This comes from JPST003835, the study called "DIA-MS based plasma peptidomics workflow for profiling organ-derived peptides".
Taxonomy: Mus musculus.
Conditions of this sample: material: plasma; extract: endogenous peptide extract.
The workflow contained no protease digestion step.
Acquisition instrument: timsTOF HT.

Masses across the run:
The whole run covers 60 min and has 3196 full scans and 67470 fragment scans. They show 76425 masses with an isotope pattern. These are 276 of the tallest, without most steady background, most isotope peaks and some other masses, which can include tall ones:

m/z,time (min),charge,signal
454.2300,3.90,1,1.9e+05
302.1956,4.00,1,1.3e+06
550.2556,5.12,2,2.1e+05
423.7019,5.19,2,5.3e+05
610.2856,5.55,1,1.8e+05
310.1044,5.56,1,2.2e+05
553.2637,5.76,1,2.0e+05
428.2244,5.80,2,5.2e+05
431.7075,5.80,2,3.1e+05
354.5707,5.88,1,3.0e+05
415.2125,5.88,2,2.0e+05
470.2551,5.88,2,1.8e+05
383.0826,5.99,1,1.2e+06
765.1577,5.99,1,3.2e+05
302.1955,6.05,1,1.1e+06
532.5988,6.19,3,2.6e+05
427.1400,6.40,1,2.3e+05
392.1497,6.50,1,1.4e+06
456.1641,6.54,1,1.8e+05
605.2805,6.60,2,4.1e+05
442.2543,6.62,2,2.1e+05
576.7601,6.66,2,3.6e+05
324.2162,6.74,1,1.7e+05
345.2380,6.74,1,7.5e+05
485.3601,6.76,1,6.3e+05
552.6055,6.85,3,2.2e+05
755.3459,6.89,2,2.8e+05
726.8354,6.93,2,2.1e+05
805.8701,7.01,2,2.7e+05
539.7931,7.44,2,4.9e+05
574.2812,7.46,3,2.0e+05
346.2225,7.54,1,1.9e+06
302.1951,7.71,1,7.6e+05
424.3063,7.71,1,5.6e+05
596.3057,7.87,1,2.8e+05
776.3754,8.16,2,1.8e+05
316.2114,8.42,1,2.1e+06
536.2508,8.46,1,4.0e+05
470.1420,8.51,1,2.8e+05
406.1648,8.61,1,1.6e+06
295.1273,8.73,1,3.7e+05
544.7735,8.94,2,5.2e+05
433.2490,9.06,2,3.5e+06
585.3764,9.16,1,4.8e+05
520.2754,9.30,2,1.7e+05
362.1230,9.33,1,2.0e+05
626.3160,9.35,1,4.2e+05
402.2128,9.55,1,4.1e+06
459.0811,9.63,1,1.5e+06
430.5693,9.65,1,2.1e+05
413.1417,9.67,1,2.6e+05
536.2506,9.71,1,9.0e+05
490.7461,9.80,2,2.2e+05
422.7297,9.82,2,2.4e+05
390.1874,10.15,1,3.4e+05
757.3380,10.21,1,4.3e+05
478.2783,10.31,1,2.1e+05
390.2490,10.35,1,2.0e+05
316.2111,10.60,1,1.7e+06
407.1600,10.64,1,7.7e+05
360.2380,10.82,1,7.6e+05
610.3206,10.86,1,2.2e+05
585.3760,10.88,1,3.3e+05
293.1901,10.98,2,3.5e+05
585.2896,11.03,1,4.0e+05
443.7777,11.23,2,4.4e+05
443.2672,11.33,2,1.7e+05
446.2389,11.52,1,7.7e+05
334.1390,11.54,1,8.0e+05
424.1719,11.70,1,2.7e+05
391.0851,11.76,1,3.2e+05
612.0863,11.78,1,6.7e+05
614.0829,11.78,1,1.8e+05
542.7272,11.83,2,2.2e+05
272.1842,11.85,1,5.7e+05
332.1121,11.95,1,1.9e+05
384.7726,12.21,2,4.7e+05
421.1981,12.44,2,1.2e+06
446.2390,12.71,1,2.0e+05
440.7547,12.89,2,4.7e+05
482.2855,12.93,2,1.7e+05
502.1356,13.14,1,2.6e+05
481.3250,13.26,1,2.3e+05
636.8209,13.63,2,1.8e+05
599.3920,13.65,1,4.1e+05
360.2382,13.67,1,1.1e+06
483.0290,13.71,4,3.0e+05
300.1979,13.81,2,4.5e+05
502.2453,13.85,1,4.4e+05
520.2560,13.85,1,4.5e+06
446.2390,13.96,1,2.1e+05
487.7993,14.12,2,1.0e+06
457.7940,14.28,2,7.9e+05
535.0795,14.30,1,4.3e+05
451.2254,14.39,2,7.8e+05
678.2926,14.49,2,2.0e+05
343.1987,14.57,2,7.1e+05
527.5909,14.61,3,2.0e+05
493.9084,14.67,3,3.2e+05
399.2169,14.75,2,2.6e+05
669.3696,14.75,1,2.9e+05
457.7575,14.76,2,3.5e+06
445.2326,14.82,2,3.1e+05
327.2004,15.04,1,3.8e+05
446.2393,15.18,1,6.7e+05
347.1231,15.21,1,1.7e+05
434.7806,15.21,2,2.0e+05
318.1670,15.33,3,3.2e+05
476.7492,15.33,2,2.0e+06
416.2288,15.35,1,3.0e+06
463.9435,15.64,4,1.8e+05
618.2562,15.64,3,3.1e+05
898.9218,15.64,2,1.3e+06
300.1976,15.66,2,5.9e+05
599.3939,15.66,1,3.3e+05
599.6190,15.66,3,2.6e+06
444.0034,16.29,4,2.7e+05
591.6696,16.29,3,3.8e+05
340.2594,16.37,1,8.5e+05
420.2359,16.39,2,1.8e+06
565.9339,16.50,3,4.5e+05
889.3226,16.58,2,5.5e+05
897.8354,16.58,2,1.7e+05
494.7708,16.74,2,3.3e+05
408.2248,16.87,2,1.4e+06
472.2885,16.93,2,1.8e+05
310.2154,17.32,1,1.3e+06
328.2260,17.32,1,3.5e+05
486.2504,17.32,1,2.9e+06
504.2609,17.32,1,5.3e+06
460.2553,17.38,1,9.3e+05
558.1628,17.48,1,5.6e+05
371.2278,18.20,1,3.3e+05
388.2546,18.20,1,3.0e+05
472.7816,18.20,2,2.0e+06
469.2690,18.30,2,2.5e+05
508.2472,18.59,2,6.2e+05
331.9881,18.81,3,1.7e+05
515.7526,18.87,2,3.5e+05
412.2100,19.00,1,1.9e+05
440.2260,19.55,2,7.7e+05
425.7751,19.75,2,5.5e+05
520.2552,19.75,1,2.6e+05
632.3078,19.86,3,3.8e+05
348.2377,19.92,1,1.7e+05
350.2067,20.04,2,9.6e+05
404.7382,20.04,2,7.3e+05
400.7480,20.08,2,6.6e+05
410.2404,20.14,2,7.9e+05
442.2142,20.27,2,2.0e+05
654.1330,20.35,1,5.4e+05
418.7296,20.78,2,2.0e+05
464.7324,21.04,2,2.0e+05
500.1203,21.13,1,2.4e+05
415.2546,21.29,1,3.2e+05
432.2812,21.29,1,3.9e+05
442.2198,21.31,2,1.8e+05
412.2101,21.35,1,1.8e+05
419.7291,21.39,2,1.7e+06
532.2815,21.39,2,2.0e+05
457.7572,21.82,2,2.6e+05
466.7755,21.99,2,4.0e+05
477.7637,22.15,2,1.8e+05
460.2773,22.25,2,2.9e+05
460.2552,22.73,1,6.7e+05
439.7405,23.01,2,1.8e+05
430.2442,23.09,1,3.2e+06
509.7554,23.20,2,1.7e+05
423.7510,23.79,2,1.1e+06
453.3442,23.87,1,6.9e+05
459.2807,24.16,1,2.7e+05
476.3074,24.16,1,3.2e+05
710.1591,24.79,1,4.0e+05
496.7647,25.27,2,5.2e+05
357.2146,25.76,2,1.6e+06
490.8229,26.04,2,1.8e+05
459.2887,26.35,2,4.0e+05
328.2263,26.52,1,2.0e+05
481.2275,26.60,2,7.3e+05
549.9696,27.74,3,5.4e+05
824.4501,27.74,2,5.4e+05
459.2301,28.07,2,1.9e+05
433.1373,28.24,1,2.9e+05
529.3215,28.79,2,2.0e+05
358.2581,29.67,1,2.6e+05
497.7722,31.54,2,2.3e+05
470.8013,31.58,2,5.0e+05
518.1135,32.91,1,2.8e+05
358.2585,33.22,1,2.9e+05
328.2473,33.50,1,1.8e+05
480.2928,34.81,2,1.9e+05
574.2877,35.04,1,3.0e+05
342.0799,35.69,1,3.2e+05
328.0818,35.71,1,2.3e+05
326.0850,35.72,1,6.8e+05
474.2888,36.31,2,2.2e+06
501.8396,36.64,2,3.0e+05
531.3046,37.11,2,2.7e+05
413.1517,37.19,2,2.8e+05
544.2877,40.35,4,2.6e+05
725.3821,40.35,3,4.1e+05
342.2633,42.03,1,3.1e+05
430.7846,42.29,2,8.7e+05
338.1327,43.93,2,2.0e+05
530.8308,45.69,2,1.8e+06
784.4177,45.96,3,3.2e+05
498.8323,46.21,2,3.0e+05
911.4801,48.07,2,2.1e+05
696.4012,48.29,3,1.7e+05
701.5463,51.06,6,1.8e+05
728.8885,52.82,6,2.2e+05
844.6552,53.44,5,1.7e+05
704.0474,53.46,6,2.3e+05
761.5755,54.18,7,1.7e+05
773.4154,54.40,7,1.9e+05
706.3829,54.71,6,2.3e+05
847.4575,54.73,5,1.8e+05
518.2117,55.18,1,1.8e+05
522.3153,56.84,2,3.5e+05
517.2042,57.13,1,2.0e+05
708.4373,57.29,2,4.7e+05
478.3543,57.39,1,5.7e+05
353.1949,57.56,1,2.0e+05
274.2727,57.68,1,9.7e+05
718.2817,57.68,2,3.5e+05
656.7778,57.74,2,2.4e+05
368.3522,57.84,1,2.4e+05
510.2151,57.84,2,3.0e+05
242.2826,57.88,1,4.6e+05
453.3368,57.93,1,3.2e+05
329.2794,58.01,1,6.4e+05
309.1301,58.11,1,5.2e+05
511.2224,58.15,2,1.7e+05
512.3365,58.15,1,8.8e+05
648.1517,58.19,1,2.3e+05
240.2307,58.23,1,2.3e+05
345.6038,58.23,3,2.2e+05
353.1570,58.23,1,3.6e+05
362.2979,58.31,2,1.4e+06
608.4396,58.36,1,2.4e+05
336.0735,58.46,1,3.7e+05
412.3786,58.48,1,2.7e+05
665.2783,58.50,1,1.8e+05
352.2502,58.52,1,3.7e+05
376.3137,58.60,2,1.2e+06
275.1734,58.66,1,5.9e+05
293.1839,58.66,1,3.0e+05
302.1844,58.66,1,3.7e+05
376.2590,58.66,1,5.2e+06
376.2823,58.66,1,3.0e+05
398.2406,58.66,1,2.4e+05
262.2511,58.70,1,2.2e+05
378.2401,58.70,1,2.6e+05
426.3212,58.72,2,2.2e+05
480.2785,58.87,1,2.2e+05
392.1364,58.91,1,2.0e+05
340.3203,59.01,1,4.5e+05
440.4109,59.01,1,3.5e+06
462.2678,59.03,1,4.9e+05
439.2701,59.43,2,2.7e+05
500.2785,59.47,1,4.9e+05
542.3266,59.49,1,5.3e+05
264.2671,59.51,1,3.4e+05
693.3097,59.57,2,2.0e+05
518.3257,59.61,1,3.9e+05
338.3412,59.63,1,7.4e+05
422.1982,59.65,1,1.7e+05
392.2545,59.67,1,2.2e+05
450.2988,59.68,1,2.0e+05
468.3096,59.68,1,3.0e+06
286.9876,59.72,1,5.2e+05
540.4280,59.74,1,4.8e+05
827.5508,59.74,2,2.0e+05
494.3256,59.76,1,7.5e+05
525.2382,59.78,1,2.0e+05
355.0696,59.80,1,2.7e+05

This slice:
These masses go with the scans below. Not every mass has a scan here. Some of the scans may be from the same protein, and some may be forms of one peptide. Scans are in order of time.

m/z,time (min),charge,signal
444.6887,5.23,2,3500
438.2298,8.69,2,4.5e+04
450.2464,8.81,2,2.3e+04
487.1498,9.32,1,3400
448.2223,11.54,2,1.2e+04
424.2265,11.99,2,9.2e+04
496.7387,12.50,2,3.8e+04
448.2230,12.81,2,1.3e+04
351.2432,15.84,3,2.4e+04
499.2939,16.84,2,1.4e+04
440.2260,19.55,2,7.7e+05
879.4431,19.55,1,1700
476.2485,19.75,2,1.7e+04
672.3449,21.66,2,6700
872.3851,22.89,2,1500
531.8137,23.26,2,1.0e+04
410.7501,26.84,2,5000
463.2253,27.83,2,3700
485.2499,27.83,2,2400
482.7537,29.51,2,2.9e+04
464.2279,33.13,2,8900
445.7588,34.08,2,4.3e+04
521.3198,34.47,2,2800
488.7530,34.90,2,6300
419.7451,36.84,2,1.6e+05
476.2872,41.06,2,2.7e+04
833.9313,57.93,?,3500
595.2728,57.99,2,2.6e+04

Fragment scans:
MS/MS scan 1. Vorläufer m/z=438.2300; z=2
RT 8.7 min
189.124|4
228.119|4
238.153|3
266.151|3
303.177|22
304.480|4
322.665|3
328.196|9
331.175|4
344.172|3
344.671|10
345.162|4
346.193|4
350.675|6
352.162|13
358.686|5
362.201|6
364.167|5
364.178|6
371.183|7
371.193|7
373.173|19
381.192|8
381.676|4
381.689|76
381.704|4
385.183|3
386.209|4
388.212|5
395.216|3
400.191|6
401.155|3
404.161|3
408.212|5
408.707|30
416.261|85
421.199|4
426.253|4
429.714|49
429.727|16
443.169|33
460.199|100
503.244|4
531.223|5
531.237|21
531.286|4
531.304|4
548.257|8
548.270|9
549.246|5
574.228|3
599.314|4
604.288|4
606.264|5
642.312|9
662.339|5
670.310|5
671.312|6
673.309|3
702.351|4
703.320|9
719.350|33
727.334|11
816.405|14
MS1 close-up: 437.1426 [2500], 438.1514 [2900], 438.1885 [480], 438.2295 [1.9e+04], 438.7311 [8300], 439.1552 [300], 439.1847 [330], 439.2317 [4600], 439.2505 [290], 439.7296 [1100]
Peak annotations:
m/z 460.199: b4
m/z 416.261: y4
m/z 429.714: prec-NH3²⁺
m/z 719.350: y7
m/z 443.169: b4-NH3
m/z 531.237: b5
m/z 727.334: b7-NH3
m/z 328.196: y3-NH3
m/z 670.310: b6-NH3
m/z 662.339: y6
m/z 364.167: b7-NH3²⁺
m/z 503.244: a5
m/z 531.286: y5
m/z 189.124: y2
m/z 266.151: y5²⁺
m/z 344.172: b6²⁺
m/z 322.665: y6-H2O²⁺
Interpretation: RGMDARGL
Conf.: 99%
Source protein: Cleavage stimulation factor subunit 2 tau variant (Cstf2t, Q8C7E9)

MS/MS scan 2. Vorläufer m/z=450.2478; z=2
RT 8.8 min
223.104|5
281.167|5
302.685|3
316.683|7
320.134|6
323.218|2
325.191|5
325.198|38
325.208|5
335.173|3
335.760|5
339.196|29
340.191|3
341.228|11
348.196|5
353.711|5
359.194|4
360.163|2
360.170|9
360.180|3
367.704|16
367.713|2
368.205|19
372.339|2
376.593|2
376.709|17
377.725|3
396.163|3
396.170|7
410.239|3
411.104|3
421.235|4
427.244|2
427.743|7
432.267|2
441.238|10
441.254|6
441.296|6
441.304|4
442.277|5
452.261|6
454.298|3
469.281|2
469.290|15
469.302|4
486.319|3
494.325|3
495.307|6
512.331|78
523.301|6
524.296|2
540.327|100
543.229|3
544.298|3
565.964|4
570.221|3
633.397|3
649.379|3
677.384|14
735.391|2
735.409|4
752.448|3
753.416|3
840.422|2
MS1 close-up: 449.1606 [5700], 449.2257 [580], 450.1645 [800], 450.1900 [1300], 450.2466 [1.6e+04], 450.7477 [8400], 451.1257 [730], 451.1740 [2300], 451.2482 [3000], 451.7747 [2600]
Peak annotations:
m/z 540.327: b5
m/z 512.331: a5
m/z 339.196: b6²⁺
m/z 367.704: b7²⁺
m/z 469.290: b4
m/z 677.384: b6
m/z 341.228: b3
m/z 441.238: prec-H2O²⁺
m/z 360.170: y3
m/z 441.296: a4
m/z 452.261: b4-NH3
m/z 523.301: b5-NH3
m/z 223.104: y2
m/z 359.194: b7-NH3²⁺
m/z 323.218: b3-H2O
Interpretation: RLAQAHGF
Conf.: 95%
Source protein: Spectrin beta chain (Sptbn2, Q68FG2)

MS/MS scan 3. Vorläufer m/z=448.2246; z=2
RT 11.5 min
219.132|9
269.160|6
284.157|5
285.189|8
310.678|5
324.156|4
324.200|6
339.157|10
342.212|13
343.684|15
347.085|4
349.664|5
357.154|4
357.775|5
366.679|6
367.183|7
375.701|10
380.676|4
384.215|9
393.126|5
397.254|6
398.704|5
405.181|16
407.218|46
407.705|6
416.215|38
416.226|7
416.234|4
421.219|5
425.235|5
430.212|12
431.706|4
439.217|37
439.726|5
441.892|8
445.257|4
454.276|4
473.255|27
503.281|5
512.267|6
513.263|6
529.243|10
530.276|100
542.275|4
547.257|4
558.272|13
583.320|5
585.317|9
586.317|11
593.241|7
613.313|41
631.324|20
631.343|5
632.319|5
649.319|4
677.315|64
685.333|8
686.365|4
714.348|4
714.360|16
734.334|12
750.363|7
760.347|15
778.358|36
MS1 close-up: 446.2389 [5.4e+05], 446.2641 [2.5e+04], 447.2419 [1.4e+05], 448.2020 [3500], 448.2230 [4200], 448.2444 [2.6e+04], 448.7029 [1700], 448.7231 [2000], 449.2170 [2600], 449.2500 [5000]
Peak annotations:
m/z 530.276: b6
m/z 677.315: b7
m/z 613.313: b7-CH4SO
m/z 439.217: prec-H2O²⁺
m/z 778.358: b8
m/z 473.255: b5
m/z 714.360: b8-CH4SO
m/z 405.181: y4-H2O
m/z 760.347: b8-H2O
m/z 342.212: b4
m/z 339.157: b7²⁺
m/z 219.132: y2
m/z 285.189: b3
m/z 750.363: a8
m/z 593.241: y6-H2O
m/z 512.267: b6-H2O
m/z 324.200: b4-H2O
m/z 393.126: int GMGM(+15.99)
m/z 380.676: b8-H2O²⁺
m/z 445.257: a5
Interpretation: KGVGMGM(+15.99)TV
Conf.: 98%
Source protein: Heme-binding protein 1 (Hebp1, Q9R257)

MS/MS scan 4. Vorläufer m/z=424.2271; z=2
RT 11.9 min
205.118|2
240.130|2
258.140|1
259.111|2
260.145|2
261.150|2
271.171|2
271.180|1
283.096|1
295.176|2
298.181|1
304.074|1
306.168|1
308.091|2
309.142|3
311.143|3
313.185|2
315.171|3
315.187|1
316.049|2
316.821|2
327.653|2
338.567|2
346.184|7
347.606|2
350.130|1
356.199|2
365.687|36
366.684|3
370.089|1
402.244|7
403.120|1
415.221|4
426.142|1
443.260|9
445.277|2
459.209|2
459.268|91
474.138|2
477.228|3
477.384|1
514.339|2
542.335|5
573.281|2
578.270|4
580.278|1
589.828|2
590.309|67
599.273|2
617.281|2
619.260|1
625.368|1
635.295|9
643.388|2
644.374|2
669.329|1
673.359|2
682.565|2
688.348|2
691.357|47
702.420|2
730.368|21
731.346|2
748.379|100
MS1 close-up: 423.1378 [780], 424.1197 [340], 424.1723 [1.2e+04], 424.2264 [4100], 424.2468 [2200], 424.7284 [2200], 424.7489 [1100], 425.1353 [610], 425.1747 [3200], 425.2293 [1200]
Peak annotations:
m/z 748.379: y8
m/z 590.309: y6
m/z 691.357: y7
m/z 730.368: b8
m/z 415.221: prec-H2O²⁺
m/z 477.228: y5
m/z 205.118: y2
m/z 573.281: y6-NH3
m/z 731.346: y8-NH3
m/z 240.130: b3-H2O
m/z 258.140: b3
m/z 306.168: y3
Interpretation: VGTLGNTSV
Conf.: 90%
Could also be: VGTMGNRL - 5%
The fragments do not clearly separate these candidates.
Source protein: Vomeronasal type-1 receptor (Vmn1r209, Q5NC97)

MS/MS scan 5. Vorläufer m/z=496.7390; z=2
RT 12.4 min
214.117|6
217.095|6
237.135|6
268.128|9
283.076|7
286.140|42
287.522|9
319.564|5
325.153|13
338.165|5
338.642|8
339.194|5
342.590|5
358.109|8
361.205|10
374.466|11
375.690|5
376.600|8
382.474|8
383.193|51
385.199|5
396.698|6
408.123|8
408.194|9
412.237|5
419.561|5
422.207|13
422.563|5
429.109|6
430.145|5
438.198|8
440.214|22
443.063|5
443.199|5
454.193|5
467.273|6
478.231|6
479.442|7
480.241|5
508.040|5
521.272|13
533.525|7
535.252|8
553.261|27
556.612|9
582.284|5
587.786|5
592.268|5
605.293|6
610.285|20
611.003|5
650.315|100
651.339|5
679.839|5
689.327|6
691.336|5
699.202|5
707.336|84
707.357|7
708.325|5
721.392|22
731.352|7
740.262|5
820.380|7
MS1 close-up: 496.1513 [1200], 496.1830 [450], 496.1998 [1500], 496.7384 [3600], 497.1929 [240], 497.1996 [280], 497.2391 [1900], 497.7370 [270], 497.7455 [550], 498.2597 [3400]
Peak annotations:
m/z 383.193: b4
m/z 286.140: int GVE
m/z 553.261: y6
m/z 440.214: b5
m/z 610.285: y7
m/z 422.207: b5-H2O
m/z 268.128: int GVE-H2O
m/z 438.198: y5-H2O
m/z 535.252: y6-H2O
m/z 820.380: b9
m/z 478.231: int PEGPP
m/z 592.268: y7-H2O
Interpretation: PGVEGPEGPPG
Conf.: 55%
Could also be: GVEGPEGPPGP - 15%
The fragments do not clearly separate these candidates.

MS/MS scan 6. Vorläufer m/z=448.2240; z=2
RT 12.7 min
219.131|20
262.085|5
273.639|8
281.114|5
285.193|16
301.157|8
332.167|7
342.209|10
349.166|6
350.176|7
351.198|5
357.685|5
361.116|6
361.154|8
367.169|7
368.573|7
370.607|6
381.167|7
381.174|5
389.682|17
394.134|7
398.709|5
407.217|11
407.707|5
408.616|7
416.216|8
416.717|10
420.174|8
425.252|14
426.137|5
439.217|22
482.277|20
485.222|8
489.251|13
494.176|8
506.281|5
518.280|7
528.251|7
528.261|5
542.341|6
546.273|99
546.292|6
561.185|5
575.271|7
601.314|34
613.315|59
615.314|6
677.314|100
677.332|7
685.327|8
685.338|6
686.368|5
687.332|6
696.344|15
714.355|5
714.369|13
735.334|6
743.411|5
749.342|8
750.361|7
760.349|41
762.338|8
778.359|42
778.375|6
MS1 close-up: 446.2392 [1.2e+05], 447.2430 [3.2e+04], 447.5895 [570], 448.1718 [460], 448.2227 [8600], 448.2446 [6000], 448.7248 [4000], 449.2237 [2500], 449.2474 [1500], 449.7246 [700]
The same precursor as scan 3. A modification may sit on another residue here, which would move the fragments between the two sites. Recurring here: that scan's b3, b4, b7, b8 and y2.
Peak annotations:
m/z 677.314: b7
m/z 546.273: b6
m/z 613.315: b7-CH4SO
m/z 778.359: b8
m/z 760.349: b8-H2O
m/z 439.217: prec-H2O²⁺
m/z 482.277: b6-CH4SO
m/z 219.131: y2
m/z 389.682: b8²⁺
m/z 285.193: b3
m/z 425.252: b5-CH4SO
m/z 489.251: b5
m/z 342.209: b4
m/z 361.154: int GVGM(+15.99)
m/z 273.639: b6²⁺
m/z 749.342: y8-H2O
m/z 750.361: a8
m/z 518.280: a6
m/z 332.167: y3-H2O
m/z 350.176: y3
m/z 381.167: b8-NH3²⁺
m/z 262.085: int GM(+15.99)G
m/z 528.261: b6-H2O
Interpretation: KGVGM(+15.99)GMTV
Conf.: 99%
Source protein: Heme-binding protein 1 (Hebp1, Q9R257)

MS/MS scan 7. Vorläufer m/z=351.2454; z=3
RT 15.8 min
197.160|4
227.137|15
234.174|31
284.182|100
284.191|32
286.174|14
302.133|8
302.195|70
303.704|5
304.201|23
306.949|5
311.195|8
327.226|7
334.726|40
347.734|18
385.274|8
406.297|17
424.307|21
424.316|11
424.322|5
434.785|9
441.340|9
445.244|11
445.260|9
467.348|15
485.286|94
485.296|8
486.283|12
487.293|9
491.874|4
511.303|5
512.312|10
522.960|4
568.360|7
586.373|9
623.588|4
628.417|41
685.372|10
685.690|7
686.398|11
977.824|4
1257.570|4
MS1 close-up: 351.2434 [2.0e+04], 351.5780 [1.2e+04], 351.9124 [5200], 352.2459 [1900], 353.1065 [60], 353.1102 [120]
Peak annotations: none
Interpretation: unidentified

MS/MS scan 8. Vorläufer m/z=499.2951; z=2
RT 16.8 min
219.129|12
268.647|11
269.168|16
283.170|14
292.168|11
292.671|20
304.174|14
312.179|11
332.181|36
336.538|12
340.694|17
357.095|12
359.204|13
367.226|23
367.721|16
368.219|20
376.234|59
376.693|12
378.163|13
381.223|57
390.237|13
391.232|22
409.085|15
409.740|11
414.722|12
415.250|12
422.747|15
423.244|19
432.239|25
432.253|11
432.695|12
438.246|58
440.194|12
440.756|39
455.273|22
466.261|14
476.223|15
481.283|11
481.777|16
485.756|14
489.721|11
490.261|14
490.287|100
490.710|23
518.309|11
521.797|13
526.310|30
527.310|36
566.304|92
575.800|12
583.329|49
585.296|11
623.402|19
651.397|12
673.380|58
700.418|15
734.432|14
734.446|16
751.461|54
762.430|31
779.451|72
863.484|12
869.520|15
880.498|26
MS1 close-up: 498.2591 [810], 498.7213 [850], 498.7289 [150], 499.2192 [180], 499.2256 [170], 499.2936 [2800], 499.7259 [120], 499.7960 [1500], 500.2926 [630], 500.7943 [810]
Peak annotations:
m/z 490.287: prec-H2O²⁺
m/z 566.304: b5-NH3
m/z 779.451: b7
m/z 438.246: b4-NH3
m/z 381.223: b7-H2O²⁺
m/z 583.329: b5
m/z 440.756: b8²⁺
m/z 332.181: b6-NH3²⁺
m/z 762.430: b7-NH3
m/z 880.498: b8
m/z 432.239: b8-NH3²⁺
m/z 455.273: b4
m/z 340.694: b6²⁺
m/z 869.520: y8
m/z 415.250: y4
m/z 292.168: b5²⁺
Interpretation: QGIRQPVTV
Conf.: 99%
Source protein: Desmoplakin (Dsp, E9Q557)

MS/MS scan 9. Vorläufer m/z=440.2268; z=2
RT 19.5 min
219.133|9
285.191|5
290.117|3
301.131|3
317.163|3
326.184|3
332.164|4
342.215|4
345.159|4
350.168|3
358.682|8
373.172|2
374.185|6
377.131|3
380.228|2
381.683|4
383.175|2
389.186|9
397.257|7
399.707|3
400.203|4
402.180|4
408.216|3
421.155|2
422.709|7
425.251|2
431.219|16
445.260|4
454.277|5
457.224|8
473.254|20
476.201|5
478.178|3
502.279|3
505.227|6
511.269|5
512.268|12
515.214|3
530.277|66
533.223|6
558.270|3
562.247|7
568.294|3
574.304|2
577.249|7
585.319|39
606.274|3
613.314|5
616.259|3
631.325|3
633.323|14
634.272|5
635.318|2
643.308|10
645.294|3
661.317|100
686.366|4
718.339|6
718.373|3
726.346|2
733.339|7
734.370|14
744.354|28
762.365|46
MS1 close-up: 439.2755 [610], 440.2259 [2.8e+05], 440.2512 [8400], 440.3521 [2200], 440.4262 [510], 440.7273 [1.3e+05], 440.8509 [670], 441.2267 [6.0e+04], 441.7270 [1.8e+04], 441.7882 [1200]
Compared with scan 6, the neutral mass is about 15.99 Da lighter. Shared peaks include that scan's b3, b4, y2 and y3. Moved by the same mass, divided by the ion's charge: that scan's b5 to 473.254, b6 to 530.277, b7 to 661.317, b8 to 762.365, b8²⁺ to 381.683.
Peak annotations:
m/z 661.317: b7
m/z 530.277: b6
m/z 762.365: b8
m/z 744.354: b8-H2O
m/z 473.254: b5
m/z 431.219: prec-H2O²⁺
m/z 734.370: a8
m/z 633.323: a7
m/z 512.268: b6-H2O
m/z 643.308: b7-H2O
m/z 389.186: y4-H2O
m/z 219.133: y2
m/z 577.249: y6-H2O
m/z 733.339: y8-H2O
m/z 285.191: b3
m/z 381.683: b8²⁺
m/z 332.164: y3-H2O
m/z 345.159: int GVGM
m/z 342.215: b4
m/z 445.260: a5
m/z 502.279: a6
m/z 290.117: int GMT
m/z 377.131: int GMGM
m/z 350.168: y3
m/z 373.172: b8-NH3²⁺
m/z 421.155: int MGMT
Interpretation: KGVGMGMTV
Conf.: 99%
Source protein: Heme-binding protein 1 (Hebp1, Q9R257)

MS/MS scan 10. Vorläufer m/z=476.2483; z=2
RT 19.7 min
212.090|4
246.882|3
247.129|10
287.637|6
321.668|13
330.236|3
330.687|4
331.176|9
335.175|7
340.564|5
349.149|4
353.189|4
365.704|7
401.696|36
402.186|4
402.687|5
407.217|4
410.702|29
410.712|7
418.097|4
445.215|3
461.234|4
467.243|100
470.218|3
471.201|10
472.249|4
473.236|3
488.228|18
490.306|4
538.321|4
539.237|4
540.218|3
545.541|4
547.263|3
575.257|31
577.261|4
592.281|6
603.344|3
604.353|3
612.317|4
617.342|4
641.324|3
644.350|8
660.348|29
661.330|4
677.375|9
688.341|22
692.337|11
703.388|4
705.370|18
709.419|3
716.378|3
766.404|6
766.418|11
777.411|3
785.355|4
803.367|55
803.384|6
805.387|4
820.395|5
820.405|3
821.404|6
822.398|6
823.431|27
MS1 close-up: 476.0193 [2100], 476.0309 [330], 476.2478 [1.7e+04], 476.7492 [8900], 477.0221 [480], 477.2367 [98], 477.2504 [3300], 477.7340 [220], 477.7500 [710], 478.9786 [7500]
Peak annotations:
m/z 467.243: prec-H2O²⁺
m/z 803.367: b7-NH3
m/z 401.696: b7-H2O²⁺
m/z 575.257: b5-NH3
m/z 410.702: b7²⁺
m/z 823.431: y7
m/z 688.341: b6-NH3
m/z 488.228: b4-NH3
m/z 705.370: b6
m/z 247.129: y2
m/z 677.375: a6
m/z 592.281: b5
m/z 766.404: y6
m/z 287.637: b5-H2O²⁺
m/z 821.404: b7 isotope
m/z 820.395: b7
m/z 402.186: b7-NH3²⁺
m/z 349.149: b3
m/z 353.189: b6²⁺
m/z 472.249: int RSID
m/z 603.344: y5
Interpretation: QGYRSIDL
Conf.: 99%
Source protein: Dual E2 ubiquitin-conjugating enzyme/E3 ubiquitin-protein ligase BIRC6 (Birc6, O88738)

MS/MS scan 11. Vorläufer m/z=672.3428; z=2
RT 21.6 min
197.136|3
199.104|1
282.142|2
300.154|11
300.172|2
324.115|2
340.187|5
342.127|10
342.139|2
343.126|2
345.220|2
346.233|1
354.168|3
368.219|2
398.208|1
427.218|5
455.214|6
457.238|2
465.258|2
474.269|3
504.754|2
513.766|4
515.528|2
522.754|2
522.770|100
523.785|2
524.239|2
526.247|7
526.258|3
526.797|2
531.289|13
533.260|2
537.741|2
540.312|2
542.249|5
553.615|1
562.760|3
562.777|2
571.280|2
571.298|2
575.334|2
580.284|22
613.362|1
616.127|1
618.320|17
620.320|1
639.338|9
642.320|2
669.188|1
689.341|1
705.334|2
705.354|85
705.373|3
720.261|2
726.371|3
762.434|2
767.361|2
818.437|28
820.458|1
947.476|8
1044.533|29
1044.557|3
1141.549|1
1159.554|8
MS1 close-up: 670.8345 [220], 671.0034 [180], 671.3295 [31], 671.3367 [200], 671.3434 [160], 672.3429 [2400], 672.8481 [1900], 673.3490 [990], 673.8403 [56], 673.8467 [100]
Peak annotations:
m/z 705.354: y7
m/z 818.437: y8
m/z 618.320: y6
m/z 531.289: y5
m/z 342.127: b3
m/z 639.338: b6
m/z 526.247: b5
m/z 455.214: b4
m/z 427.218: a4
m/z 726.371: b7
m/z 345.220: y4
m/z 324.115: b3-H2O
Interpretation: CHTLAISSWVGGL
Conf.: 99%
Source protein: Olfactory receptor (Or2y16, Q8VFA3)

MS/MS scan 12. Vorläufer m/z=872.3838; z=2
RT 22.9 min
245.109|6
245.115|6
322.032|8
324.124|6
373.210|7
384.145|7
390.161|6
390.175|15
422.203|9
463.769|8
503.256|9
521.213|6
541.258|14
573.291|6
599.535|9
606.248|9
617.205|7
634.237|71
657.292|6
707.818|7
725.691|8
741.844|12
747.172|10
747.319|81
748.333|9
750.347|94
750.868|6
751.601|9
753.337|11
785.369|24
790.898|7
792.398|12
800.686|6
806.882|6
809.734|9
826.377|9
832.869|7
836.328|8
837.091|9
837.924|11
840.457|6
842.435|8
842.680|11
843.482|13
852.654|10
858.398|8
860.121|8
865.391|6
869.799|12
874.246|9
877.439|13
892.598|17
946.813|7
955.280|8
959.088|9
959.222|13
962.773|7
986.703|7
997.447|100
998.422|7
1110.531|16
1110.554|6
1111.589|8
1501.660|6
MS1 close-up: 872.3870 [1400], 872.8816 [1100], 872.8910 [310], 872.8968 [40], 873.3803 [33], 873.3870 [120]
Peak annotations:
m/z 997.447: y9
m/z 750.347: y13²⁺
m/z 747.319: b6
m/z 634.237: b5
m/z 785.369: y7
m/z 1110.531: y10
m/z 741.844: y13-NH3²⁺
m/z 373.210: y3
m/z 573.291: y5
m/z 245.115: y2
m/z 324.124: b3-H2O
Interpretation: DEPEYIPDPDAEKPE
Conf.: 99%
Source protein: Calnexin (Canx, P35564)

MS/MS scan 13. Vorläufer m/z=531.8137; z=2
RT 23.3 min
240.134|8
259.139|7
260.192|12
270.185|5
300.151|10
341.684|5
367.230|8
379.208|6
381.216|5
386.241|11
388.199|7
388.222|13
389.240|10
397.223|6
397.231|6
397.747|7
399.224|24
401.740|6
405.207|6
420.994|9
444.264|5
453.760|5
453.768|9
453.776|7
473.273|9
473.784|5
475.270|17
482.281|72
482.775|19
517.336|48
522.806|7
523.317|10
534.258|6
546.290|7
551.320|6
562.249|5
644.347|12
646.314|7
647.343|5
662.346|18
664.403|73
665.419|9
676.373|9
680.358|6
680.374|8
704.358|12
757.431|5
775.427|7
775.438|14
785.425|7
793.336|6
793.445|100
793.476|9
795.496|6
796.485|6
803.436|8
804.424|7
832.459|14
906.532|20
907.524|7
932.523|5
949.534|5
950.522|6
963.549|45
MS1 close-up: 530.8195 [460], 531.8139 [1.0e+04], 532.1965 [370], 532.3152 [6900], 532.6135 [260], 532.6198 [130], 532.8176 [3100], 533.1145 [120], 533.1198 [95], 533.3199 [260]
Peak annotations:
m/z 793.445: y6
m/z 664.403: y5
m/z 482.281: y8²⁺
m/z 517.336: y4
m/z 963.549: y8
m/z 399.224: b4
m/z 906.532: y7
m/z 775.438: y6-H2O
m/z 388.222: y6-H2O²⁺
m/z 260.192: y2
m/z 386.241: int KEK
m/z 389.240: y3
m/z 453.768: y7²⁺
m/z 473.273: y8-H2O²⁺
m/z 803.436: b7
m/z 522.806: prec-H2O²⁺
m/z 785.425: b7-H2O
m/z 546.290: b5
m/z 534.258: int EFKE
m/z 397.223: y6²⁺
m/z 381.216: b4-H2O
m/z 270.185: b3
Interpretation: VGIEFKEKL
Conf.: 99%
Source protein: Desmoplakin (Dsp, E9Q557)

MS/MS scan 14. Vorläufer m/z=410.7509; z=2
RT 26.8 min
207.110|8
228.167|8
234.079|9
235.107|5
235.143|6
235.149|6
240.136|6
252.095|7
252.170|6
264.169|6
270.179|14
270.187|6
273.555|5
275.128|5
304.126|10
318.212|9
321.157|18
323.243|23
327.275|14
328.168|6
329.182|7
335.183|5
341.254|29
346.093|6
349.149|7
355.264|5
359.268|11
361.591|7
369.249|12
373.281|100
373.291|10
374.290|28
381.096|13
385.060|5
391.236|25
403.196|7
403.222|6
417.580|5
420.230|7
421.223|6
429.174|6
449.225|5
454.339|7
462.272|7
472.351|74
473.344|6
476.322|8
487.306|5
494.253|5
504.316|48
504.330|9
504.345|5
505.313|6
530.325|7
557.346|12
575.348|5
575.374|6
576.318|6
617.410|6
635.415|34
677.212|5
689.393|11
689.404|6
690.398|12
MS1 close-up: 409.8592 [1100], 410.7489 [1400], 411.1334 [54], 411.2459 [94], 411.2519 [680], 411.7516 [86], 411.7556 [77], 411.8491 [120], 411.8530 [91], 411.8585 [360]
Peak annotations:
m/z 373.281: y3
m/z 472.351: y4
m/z 635.415: y5
m/z 341.254: int VKL
m/z 391.236: int YVK
m/z 321.157: a4
m/z 689.393: b7
m/z 318.212: y5²⁺
m/z 228.167: y4-NH3²⁺
m/z 462.272: int AYVK
m/z 349.149: b4
m/z 454.339: y4-H2O
m/z 576.318: b6
Interpretation: GGAYVKLL
Conf.: 95%
Source protein: Calnexin (Canx, P35564)

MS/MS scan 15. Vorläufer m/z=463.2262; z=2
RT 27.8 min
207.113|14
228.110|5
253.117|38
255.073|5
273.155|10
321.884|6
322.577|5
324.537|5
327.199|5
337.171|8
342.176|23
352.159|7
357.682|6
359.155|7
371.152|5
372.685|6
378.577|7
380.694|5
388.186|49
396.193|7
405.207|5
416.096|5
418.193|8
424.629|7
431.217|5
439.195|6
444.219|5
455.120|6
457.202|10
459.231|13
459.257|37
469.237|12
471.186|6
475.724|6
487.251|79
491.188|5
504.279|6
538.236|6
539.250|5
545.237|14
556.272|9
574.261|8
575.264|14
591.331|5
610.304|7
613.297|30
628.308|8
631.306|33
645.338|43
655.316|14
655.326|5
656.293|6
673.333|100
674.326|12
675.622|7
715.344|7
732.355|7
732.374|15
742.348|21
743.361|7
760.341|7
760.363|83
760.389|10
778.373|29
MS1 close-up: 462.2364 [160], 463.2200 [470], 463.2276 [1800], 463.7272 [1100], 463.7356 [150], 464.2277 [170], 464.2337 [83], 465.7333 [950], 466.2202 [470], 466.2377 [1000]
Peak annotations:
m/z 673.333: b6
m/z 760.363: b7
m/z 487.251: b5
m/z 388.186: b4
m/z 645.338: a6
m/z 253.117: y2
m/z 459.257: a5
m/z 742.348: b7-H2O
m/z 655.316: b6-H2O
m/z 469.237: b5-H2O
m/z 273.155: b3
m/z 337.171: b6²⁺
m/z 359.155: int GSDV
m/z 439.195: y3
m/z 656.293: b6-NH3
m/z 371.152: b4-NH3
Interpretation: KGSDVWSF
Conf.: 90%
Source protein: Mitogen-activated protein kinase kinase kinase 11 (Map3k11, Q80XI6)

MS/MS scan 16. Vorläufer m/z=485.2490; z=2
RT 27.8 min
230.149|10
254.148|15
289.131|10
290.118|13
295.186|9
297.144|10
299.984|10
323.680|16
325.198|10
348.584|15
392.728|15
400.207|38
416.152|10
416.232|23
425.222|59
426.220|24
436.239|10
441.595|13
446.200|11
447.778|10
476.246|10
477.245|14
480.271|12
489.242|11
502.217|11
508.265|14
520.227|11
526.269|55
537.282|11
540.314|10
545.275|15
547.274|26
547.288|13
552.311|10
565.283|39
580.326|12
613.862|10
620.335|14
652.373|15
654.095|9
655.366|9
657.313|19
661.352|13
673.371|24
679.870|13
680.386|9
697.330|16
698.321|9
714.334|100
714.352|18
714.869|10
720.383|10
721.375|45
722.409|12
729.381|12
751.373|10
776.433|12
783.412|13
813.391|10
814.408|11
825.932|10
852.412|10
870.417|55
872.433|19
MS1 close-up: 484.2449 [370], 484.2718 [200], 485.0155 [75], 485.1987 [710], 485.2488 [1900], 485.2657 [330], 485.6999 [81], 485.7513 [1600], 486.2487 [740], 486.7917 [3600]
Peak annotations:
m/z 714.334: y6
m/z 425.222: y3
m/z 526.269: y4
m/z 870.417: y8
m/z 426.220: b5-H2O
m/z 673.371: b7
m/z 657.313: y5
m/z 545.275: b6
m/z 508.265: y4-H2O
m/z 290.118: int GMT
m/z 852.412: y8-H2O
m/z 476.246: prec-H2O²⁺
m/z 813.391: y7
m/z 655.366: b7-H2O
Interpretation: VGVGMTKFM
Conf.: 99%
Source protein: Sterol carrier protein 2 (Scp2, P32020)

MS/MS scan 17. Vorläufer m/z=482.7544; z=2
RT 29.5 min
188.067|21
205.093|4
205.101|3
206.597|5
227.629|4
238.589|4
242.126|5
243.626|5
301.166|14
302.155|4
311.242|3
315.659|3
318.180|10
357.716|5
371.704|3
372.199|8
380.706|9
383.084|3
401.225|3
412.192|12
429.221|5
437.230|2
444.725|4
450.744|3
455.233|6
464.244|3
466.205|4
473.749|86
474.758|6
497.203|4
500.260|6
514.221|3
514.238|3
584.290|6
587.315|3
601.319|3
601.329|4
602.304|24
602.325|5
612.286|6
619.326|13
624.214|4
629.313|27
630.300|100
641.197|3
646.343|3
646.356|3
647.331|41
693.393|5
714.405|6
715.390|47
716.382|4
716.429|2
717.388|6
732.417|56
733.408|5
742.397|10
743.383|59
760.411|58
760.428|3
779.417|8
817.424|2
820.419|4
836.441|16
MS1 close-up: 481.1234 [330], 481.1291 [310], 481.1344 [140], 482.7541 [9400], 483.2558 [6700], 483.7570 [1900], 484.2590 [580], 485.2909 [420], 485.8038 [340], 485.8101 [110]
Peak annotations:
m/z 630.300: b6-NH3
m/z 473.749: prec-H2O²⁺
m/z 743.383: b7-NH3
m/z 760.411: b7
m/z 732.417: a7
m/z 647.331: b6
m/z 629.313: b6-H2O
m/z 836.441: y7
m/z 412.192: b4-NH3
m/z 318.180: y2
m/z 742.397: b7-H2O
m/z 380.706: b7²⁺
m/z 779.417: y6
m/z 372.199: b7-NH3²⁺
m/z 500.260: b5
m/z 429.221: b4
m/z 206.597: b4-NH3²⁺
m/z 401.225: a4
m/z 205.101: y1
m/z 371.704: b7-H2O²⁺
m/z 315.659: b6-NH3²⁺
Interpretation: QGSRAFLW
Conf.: 95%
Source protein: Thiol S-methyltransferase TMT1B (Tmt1b, Q9DD20)

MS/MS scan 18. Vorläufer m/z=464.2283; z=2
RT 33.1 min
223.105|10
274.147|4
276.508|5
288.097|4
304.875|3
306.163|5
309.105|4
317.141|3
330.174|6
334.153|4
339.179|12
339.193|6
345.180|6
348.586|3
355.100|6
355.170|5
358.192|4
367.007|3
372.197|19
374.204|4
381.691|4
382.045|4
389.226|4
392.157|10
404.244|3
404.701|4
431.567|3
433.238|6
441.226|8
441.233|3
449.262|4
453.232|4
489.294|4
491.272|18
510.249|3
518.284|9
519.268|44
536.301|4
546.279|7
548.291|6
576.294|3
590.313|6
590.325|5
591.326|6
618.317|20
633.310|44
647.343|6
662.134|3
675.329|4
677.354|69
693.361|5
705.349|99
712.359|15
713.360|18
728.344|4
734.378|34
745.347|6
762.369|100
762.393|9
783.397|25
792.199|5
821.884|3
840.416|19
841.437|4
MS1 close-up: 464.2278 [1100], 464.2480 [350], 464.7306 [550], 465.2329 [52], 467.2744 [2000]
Peak annotations:
m/z 762.369: b7
m/z 705.349: b6
m/z 677.354: a6
m/z 519.268: b5
m/z 734.378: a7
m/z 783.397: y6
m/z 372.197: b4
m/z 840.416: y7
m/z 491.272: a5
m/z 712.359: y5
m/z 223.105: y2
m/z 745.347: b7-NH3
m/z 355.170: b4-NH3
m/z 306.163: int FW-CO
m/z 381.691: b7²⁺
m/z 334.153: int FW
Interpretation: SGARFWGF
Conf.: 99%
Source protein: Single-strand selective monofunctional uracil DNA glycosylase (Smug1, Q6P5C5)

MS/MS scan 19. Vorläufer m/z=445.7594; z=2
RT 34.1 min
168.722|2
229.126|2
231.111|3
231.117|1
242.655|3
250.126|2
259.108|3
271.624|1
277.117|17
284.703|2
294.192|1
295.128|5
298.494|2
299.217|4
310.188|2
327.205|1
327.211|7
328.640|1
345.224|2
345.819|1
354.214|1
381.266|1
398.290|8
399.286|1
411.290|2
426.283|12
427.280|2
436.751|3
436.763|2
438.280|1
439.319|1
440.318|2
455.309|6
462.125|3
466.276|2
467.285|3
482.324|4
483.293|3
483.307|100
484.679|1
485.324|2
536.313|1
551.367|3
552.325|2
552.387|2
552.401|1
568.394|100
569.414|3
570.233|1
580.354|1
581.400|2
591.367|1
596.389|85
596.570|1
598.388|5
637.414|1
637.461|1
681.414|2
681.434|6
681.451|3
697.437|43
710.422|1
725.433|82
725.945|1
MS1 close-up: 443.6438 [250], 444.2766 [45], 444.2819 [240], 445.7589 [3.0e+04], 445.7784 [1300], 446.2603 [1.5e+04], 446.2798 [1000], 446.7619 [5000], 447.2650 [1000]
Peak annotations:
m/z 483.307: b5
m/z 568.394: a6
m/z 596.389: b6
m/z 725.433: b7
m/z 697.437: a7
m/z 277.117: y2-H2O
m/z 426.283: b4
m/z 398.290: a4
m/z 327.211: b3
m/z 455.309: a5
m/z 295.128: y2
m/z 299.217: a3
m/z 436.751: prec-H2O²⁺
m/z 310.188: b3-NH3
m/z 466.276: b5-NH3
m/z 354.214: b7-H2O²⁺
m/z 327.205: int GLVG
Interpretation: RGLVGIEF
Conf.: 98%
Source protein: Desmoplakin (Dsp, E9Q557)

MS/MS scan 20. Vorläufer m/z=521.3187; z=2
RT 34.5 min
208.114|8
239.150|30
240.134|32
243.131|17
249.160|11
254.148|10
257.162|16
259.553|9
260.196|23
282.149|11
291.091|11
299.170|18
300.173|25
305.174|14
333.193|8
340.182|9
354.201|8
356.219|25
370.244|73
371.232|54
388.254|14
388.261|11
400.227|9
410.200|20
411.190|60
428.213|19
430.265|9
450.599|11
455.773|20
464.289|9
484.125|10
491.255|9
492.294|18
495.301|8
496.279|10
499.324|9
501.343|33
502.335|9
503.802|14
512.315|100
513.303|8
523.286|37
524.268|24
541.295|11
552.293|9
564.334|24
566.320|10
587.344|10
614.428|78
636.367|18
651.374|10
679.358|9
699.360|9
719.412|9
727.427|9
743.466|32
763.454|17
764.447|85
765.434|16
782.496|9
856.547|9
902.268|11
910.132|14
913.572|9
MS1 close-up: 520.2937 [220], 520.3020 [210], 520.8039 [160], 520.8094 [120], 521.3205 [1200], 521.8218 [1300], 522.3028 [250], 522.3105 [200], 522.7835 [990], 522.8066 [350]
Peak annotations:
m/z 512.315: prec-H2O²⁺
m/z 614.428: y5
m/z 370.244: y3-H2O
m/z 411.190: b4-NH3
m/z 371.232: y3-NH3
m/z 523.286: b5-H2O
m/z 501.343: y4
m/z 743.466: y6
m/z 356.219: int LEL
m/z 524.268: b5-NH3
m/z 260.196: y2
m/z 410.200: b4-H2O
m/z 455.773: b8²⁺
m/z 428.213: b4
m/z 299.170: b3
m/z 636.367: b6-H2O
m/z 243.131: int LE
m/z 257.162: int QK
m/z 388.254: y3
m/z 541.295: b5
m/z 913.572: y8
m/z 856.547: y7
m/z 513.303: a5
Interpretation: QGLELIQKL
Conf.: 99%
Source protein: Serine/threonine-protein kinase N3 (Pkn3, Q8K045)

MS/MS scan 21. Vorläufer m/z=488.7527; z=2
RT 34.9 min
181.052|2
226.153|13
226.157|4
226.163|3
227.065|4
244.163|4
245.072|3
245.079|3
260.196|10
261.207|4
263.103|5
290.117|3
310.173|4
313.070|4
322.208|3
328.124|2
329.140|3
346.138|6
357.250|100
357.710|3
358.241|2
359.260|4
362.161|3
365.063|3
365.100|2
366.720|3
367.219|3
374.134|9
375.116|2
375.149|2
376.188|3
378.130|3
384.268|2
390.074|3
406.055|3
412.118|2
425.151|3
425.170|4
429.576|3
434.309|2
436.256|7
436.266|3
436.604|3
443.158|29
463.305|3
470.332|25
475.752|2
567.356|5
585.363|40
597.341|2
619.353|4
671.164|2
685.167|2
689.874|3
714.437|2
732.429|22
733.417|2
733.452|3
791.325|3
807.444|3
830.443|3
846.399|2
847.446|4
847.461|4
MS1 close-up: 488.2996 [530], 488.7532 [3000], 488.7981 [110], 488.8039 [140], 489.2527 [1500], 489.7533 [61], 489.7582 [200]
Peak annotations:
m/z 357.250: y3
m/z 585.363: y5
m/z 470.332: y4
m/z 732.429: y6
m/z 260.196: y2
m/z 374.134: b3-H2O
m/z 567.356: y5-H2O
m/z 263.103: int DF
m/z 227.065: b2-H2O
m/z 847.461: y7
m/z 226.157: int PK
m/z 245.079: b2
m/z 376.188: int FDL
m/z 378.130: int DFD
m/z 366.720: y6²⁺
m/z 830.443: y7-NH3
m/z 357.710: y6-H2O²⁺
Interpretation: EDFDLPKL
Conf.: 99%
Source protein: TOG array regulator of axonemal microtubules protein 1 (Togaram1, Q6A070)

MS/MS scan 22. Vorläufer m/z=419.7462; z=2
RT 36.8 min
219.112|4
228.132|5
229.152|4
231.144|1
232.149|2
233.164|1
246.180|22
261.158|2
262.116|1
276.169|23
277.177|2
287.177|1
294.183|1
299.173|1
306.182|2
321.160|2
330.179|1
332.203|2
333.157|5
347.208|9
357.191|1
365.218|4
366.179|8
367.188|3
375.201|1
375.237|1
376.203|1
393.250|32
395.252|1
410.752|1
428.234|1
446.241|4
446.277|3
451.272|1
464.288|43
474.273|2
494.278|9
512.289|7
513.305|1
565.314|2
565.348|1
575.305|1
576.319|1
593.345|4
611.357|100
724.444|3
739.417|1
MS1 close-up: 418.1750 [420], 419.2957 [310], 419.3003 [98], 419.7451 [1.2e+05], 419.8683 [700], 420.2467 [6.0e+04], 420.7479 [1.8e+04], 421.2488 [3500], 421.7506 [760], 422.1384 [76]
Peak annotations:
m/z 611.357: y5
m/z 464.288: y4
m/z 393.250: y3
m/z 276.169: int FK
m/z 246.180: y2
m/z 494.278: int FAFK
m/z 347.208: a4
m/z 366.179: int FAF
m/z 228.132: b3
m/z 219.112: int FA
m/z 446.241: b5
m/z 229.152: y2-NH3
m/z 446.277: y4-H2O
m/z 724.444: y6
m/z 306.182: y5²⁺
m/z 261.158: int IF
m/z 428.234: b5-H2O
m/z 575.305: b6-H2O
m/z 233.164: int IF-CO
m/z 357.191: b4-H2O
m/z 375.237: y3-H2O
m/z 375.201: b4
Interpretation: GGIFAFKV
Conf.: 99%
Source protein: Sterol carrier protein 2 (Scp2, P32020)

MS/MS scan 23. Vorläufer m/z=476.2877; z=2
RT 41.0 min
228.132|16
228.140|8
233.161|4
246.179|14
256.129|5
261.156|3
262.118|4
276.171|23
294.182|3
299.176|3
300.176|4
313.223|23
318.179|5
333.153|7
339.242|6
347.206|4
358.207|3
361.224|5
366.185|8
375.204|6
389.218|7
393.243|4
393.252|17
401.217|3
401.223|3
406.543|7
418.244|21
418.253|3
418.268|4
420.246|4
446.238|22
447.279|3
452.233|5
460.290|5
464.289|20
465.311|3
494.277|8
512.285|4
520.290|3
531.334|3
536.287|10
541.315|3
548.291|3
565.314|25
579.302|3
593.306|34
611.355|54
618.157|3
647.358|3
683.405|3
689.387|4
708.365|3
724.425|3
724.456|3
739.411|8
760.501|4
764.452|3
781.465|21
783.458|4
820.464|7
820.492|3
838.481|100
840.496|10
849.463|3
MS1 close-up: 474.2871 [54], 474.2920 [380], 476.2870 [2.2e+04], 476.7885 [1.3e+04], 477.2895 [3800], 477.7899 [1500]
Against scan 22, the neutral mass is about 113.08 Da heavier. The peaks in common include that scan's y2, y3, y4 and y5.
Peak annotations:
m/z 838.481: y8
m/z 611.355: y5
m/z 276.171: int FK
m/z 781.465: y7
m/z 464.289: y4
m/z 393.252: y3
m/z 228.132: b3
m/z 246.179: y2
m/z 494.277: int FAFK
m/z 389.218: int GIFA
m/z 375.204: int GGIF
m/z 318.179: int GIF
m/z 347.206: int AFK
m/z 541.315: b6-H2O
m/z 724.425: y6
Interpretation: IGGIFAFKV
Conf.: 99%
Source protein: Sterol carrier protein 2 (Scp2, P32020)

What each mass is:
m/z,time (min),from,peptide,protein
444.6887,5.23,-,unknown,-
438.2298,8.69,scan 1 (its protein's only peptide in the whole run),RGMDARGL,Cstf2t (rests on one peptide)
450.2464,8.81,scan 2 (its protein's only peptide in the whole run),RLAQAHGF,Sptbn2 (rests on one peptide)
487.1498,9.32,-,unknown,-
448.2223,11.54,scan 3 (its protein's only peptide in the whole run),KGVGMGM(+15.99)TV,Hebp1 (rests on one peptide)
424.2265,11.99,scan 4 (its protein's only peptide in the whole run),VGTLGNTSV,Vmn1r209 (rests on one peptide)
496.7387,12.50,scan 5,PGVEGPEGPPG (uncertain),-
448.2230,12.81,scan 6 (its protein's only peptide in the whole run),KGVGM(+15.99)GMTV,Hebp1 (rests on one peptide)
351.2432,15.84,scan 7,unknown,-
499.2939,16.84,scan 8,QGIRQPVTV,Dsp
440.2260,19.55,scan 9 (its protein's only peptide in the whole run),KGVGMGMTV,Hebp1 (rests on one peptide)
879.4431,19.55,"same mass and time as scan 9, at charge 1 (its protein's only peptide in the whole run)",KGVGMGMTV,Hebp1 (rests on one peptide)
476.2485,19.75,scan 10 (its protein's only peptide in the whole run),QGYRSIDL,Birc6 (rests on one peptide)
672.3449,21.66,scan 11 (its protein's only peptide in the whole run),CHTLAISSWVGGL,Or2y16 (rests on one peptide)
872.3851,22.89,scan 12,DEPEYIPDPDAEKPE,Canx
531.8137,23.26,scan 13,VGIEFKEKL,Dsp
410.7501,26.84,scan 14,GGAYVKLL,Canx
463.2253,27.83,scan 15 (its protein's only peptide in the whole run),KGSDVWSF,Map3k11 (rests on one peptide)
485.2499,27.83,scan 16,VGVGMTKFM,Scp2
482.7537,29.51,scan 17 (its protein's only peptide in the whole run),QGSRAFLW,Tmt1b (rests on one peptide)
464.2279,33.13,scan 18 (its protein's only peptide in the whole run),SGARFWGF,Smug1 (rests on one peptide)
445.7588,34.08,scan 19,RGLVGIEF,Dsp
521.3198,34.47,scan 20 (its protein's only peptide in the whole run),QGLELIQKL,Pkn3 (rests on one peptide)
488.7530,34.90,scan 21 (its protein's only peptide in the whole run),EDFDLPKL,Togaram1 (rests on one peptide)
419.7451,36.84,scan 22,GGIFAFKV,Scp2
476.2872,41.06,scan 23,IGGIFAFKV,Scp2
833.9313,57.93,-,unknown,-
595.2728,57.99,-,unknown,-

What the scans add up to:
- Scans 8, 13 and 19: 3 peptides of Desmoplakin (Dsp, E9Q557). These scans cover residues 2223-2231 and 2330-2341 of its 2883 residues.
- Scans 12 and 14: 2 peptides of Calnexin (Canx, P35564). These scans cover residues 162-169 and 327-341 of its 591 residues.
- Scans 16, 22 and 23: 3 peptides of Sterol carrier protein 2 (Scp2, P32020). These scans cover residues 17-25 and 455-463 of its 547 residues.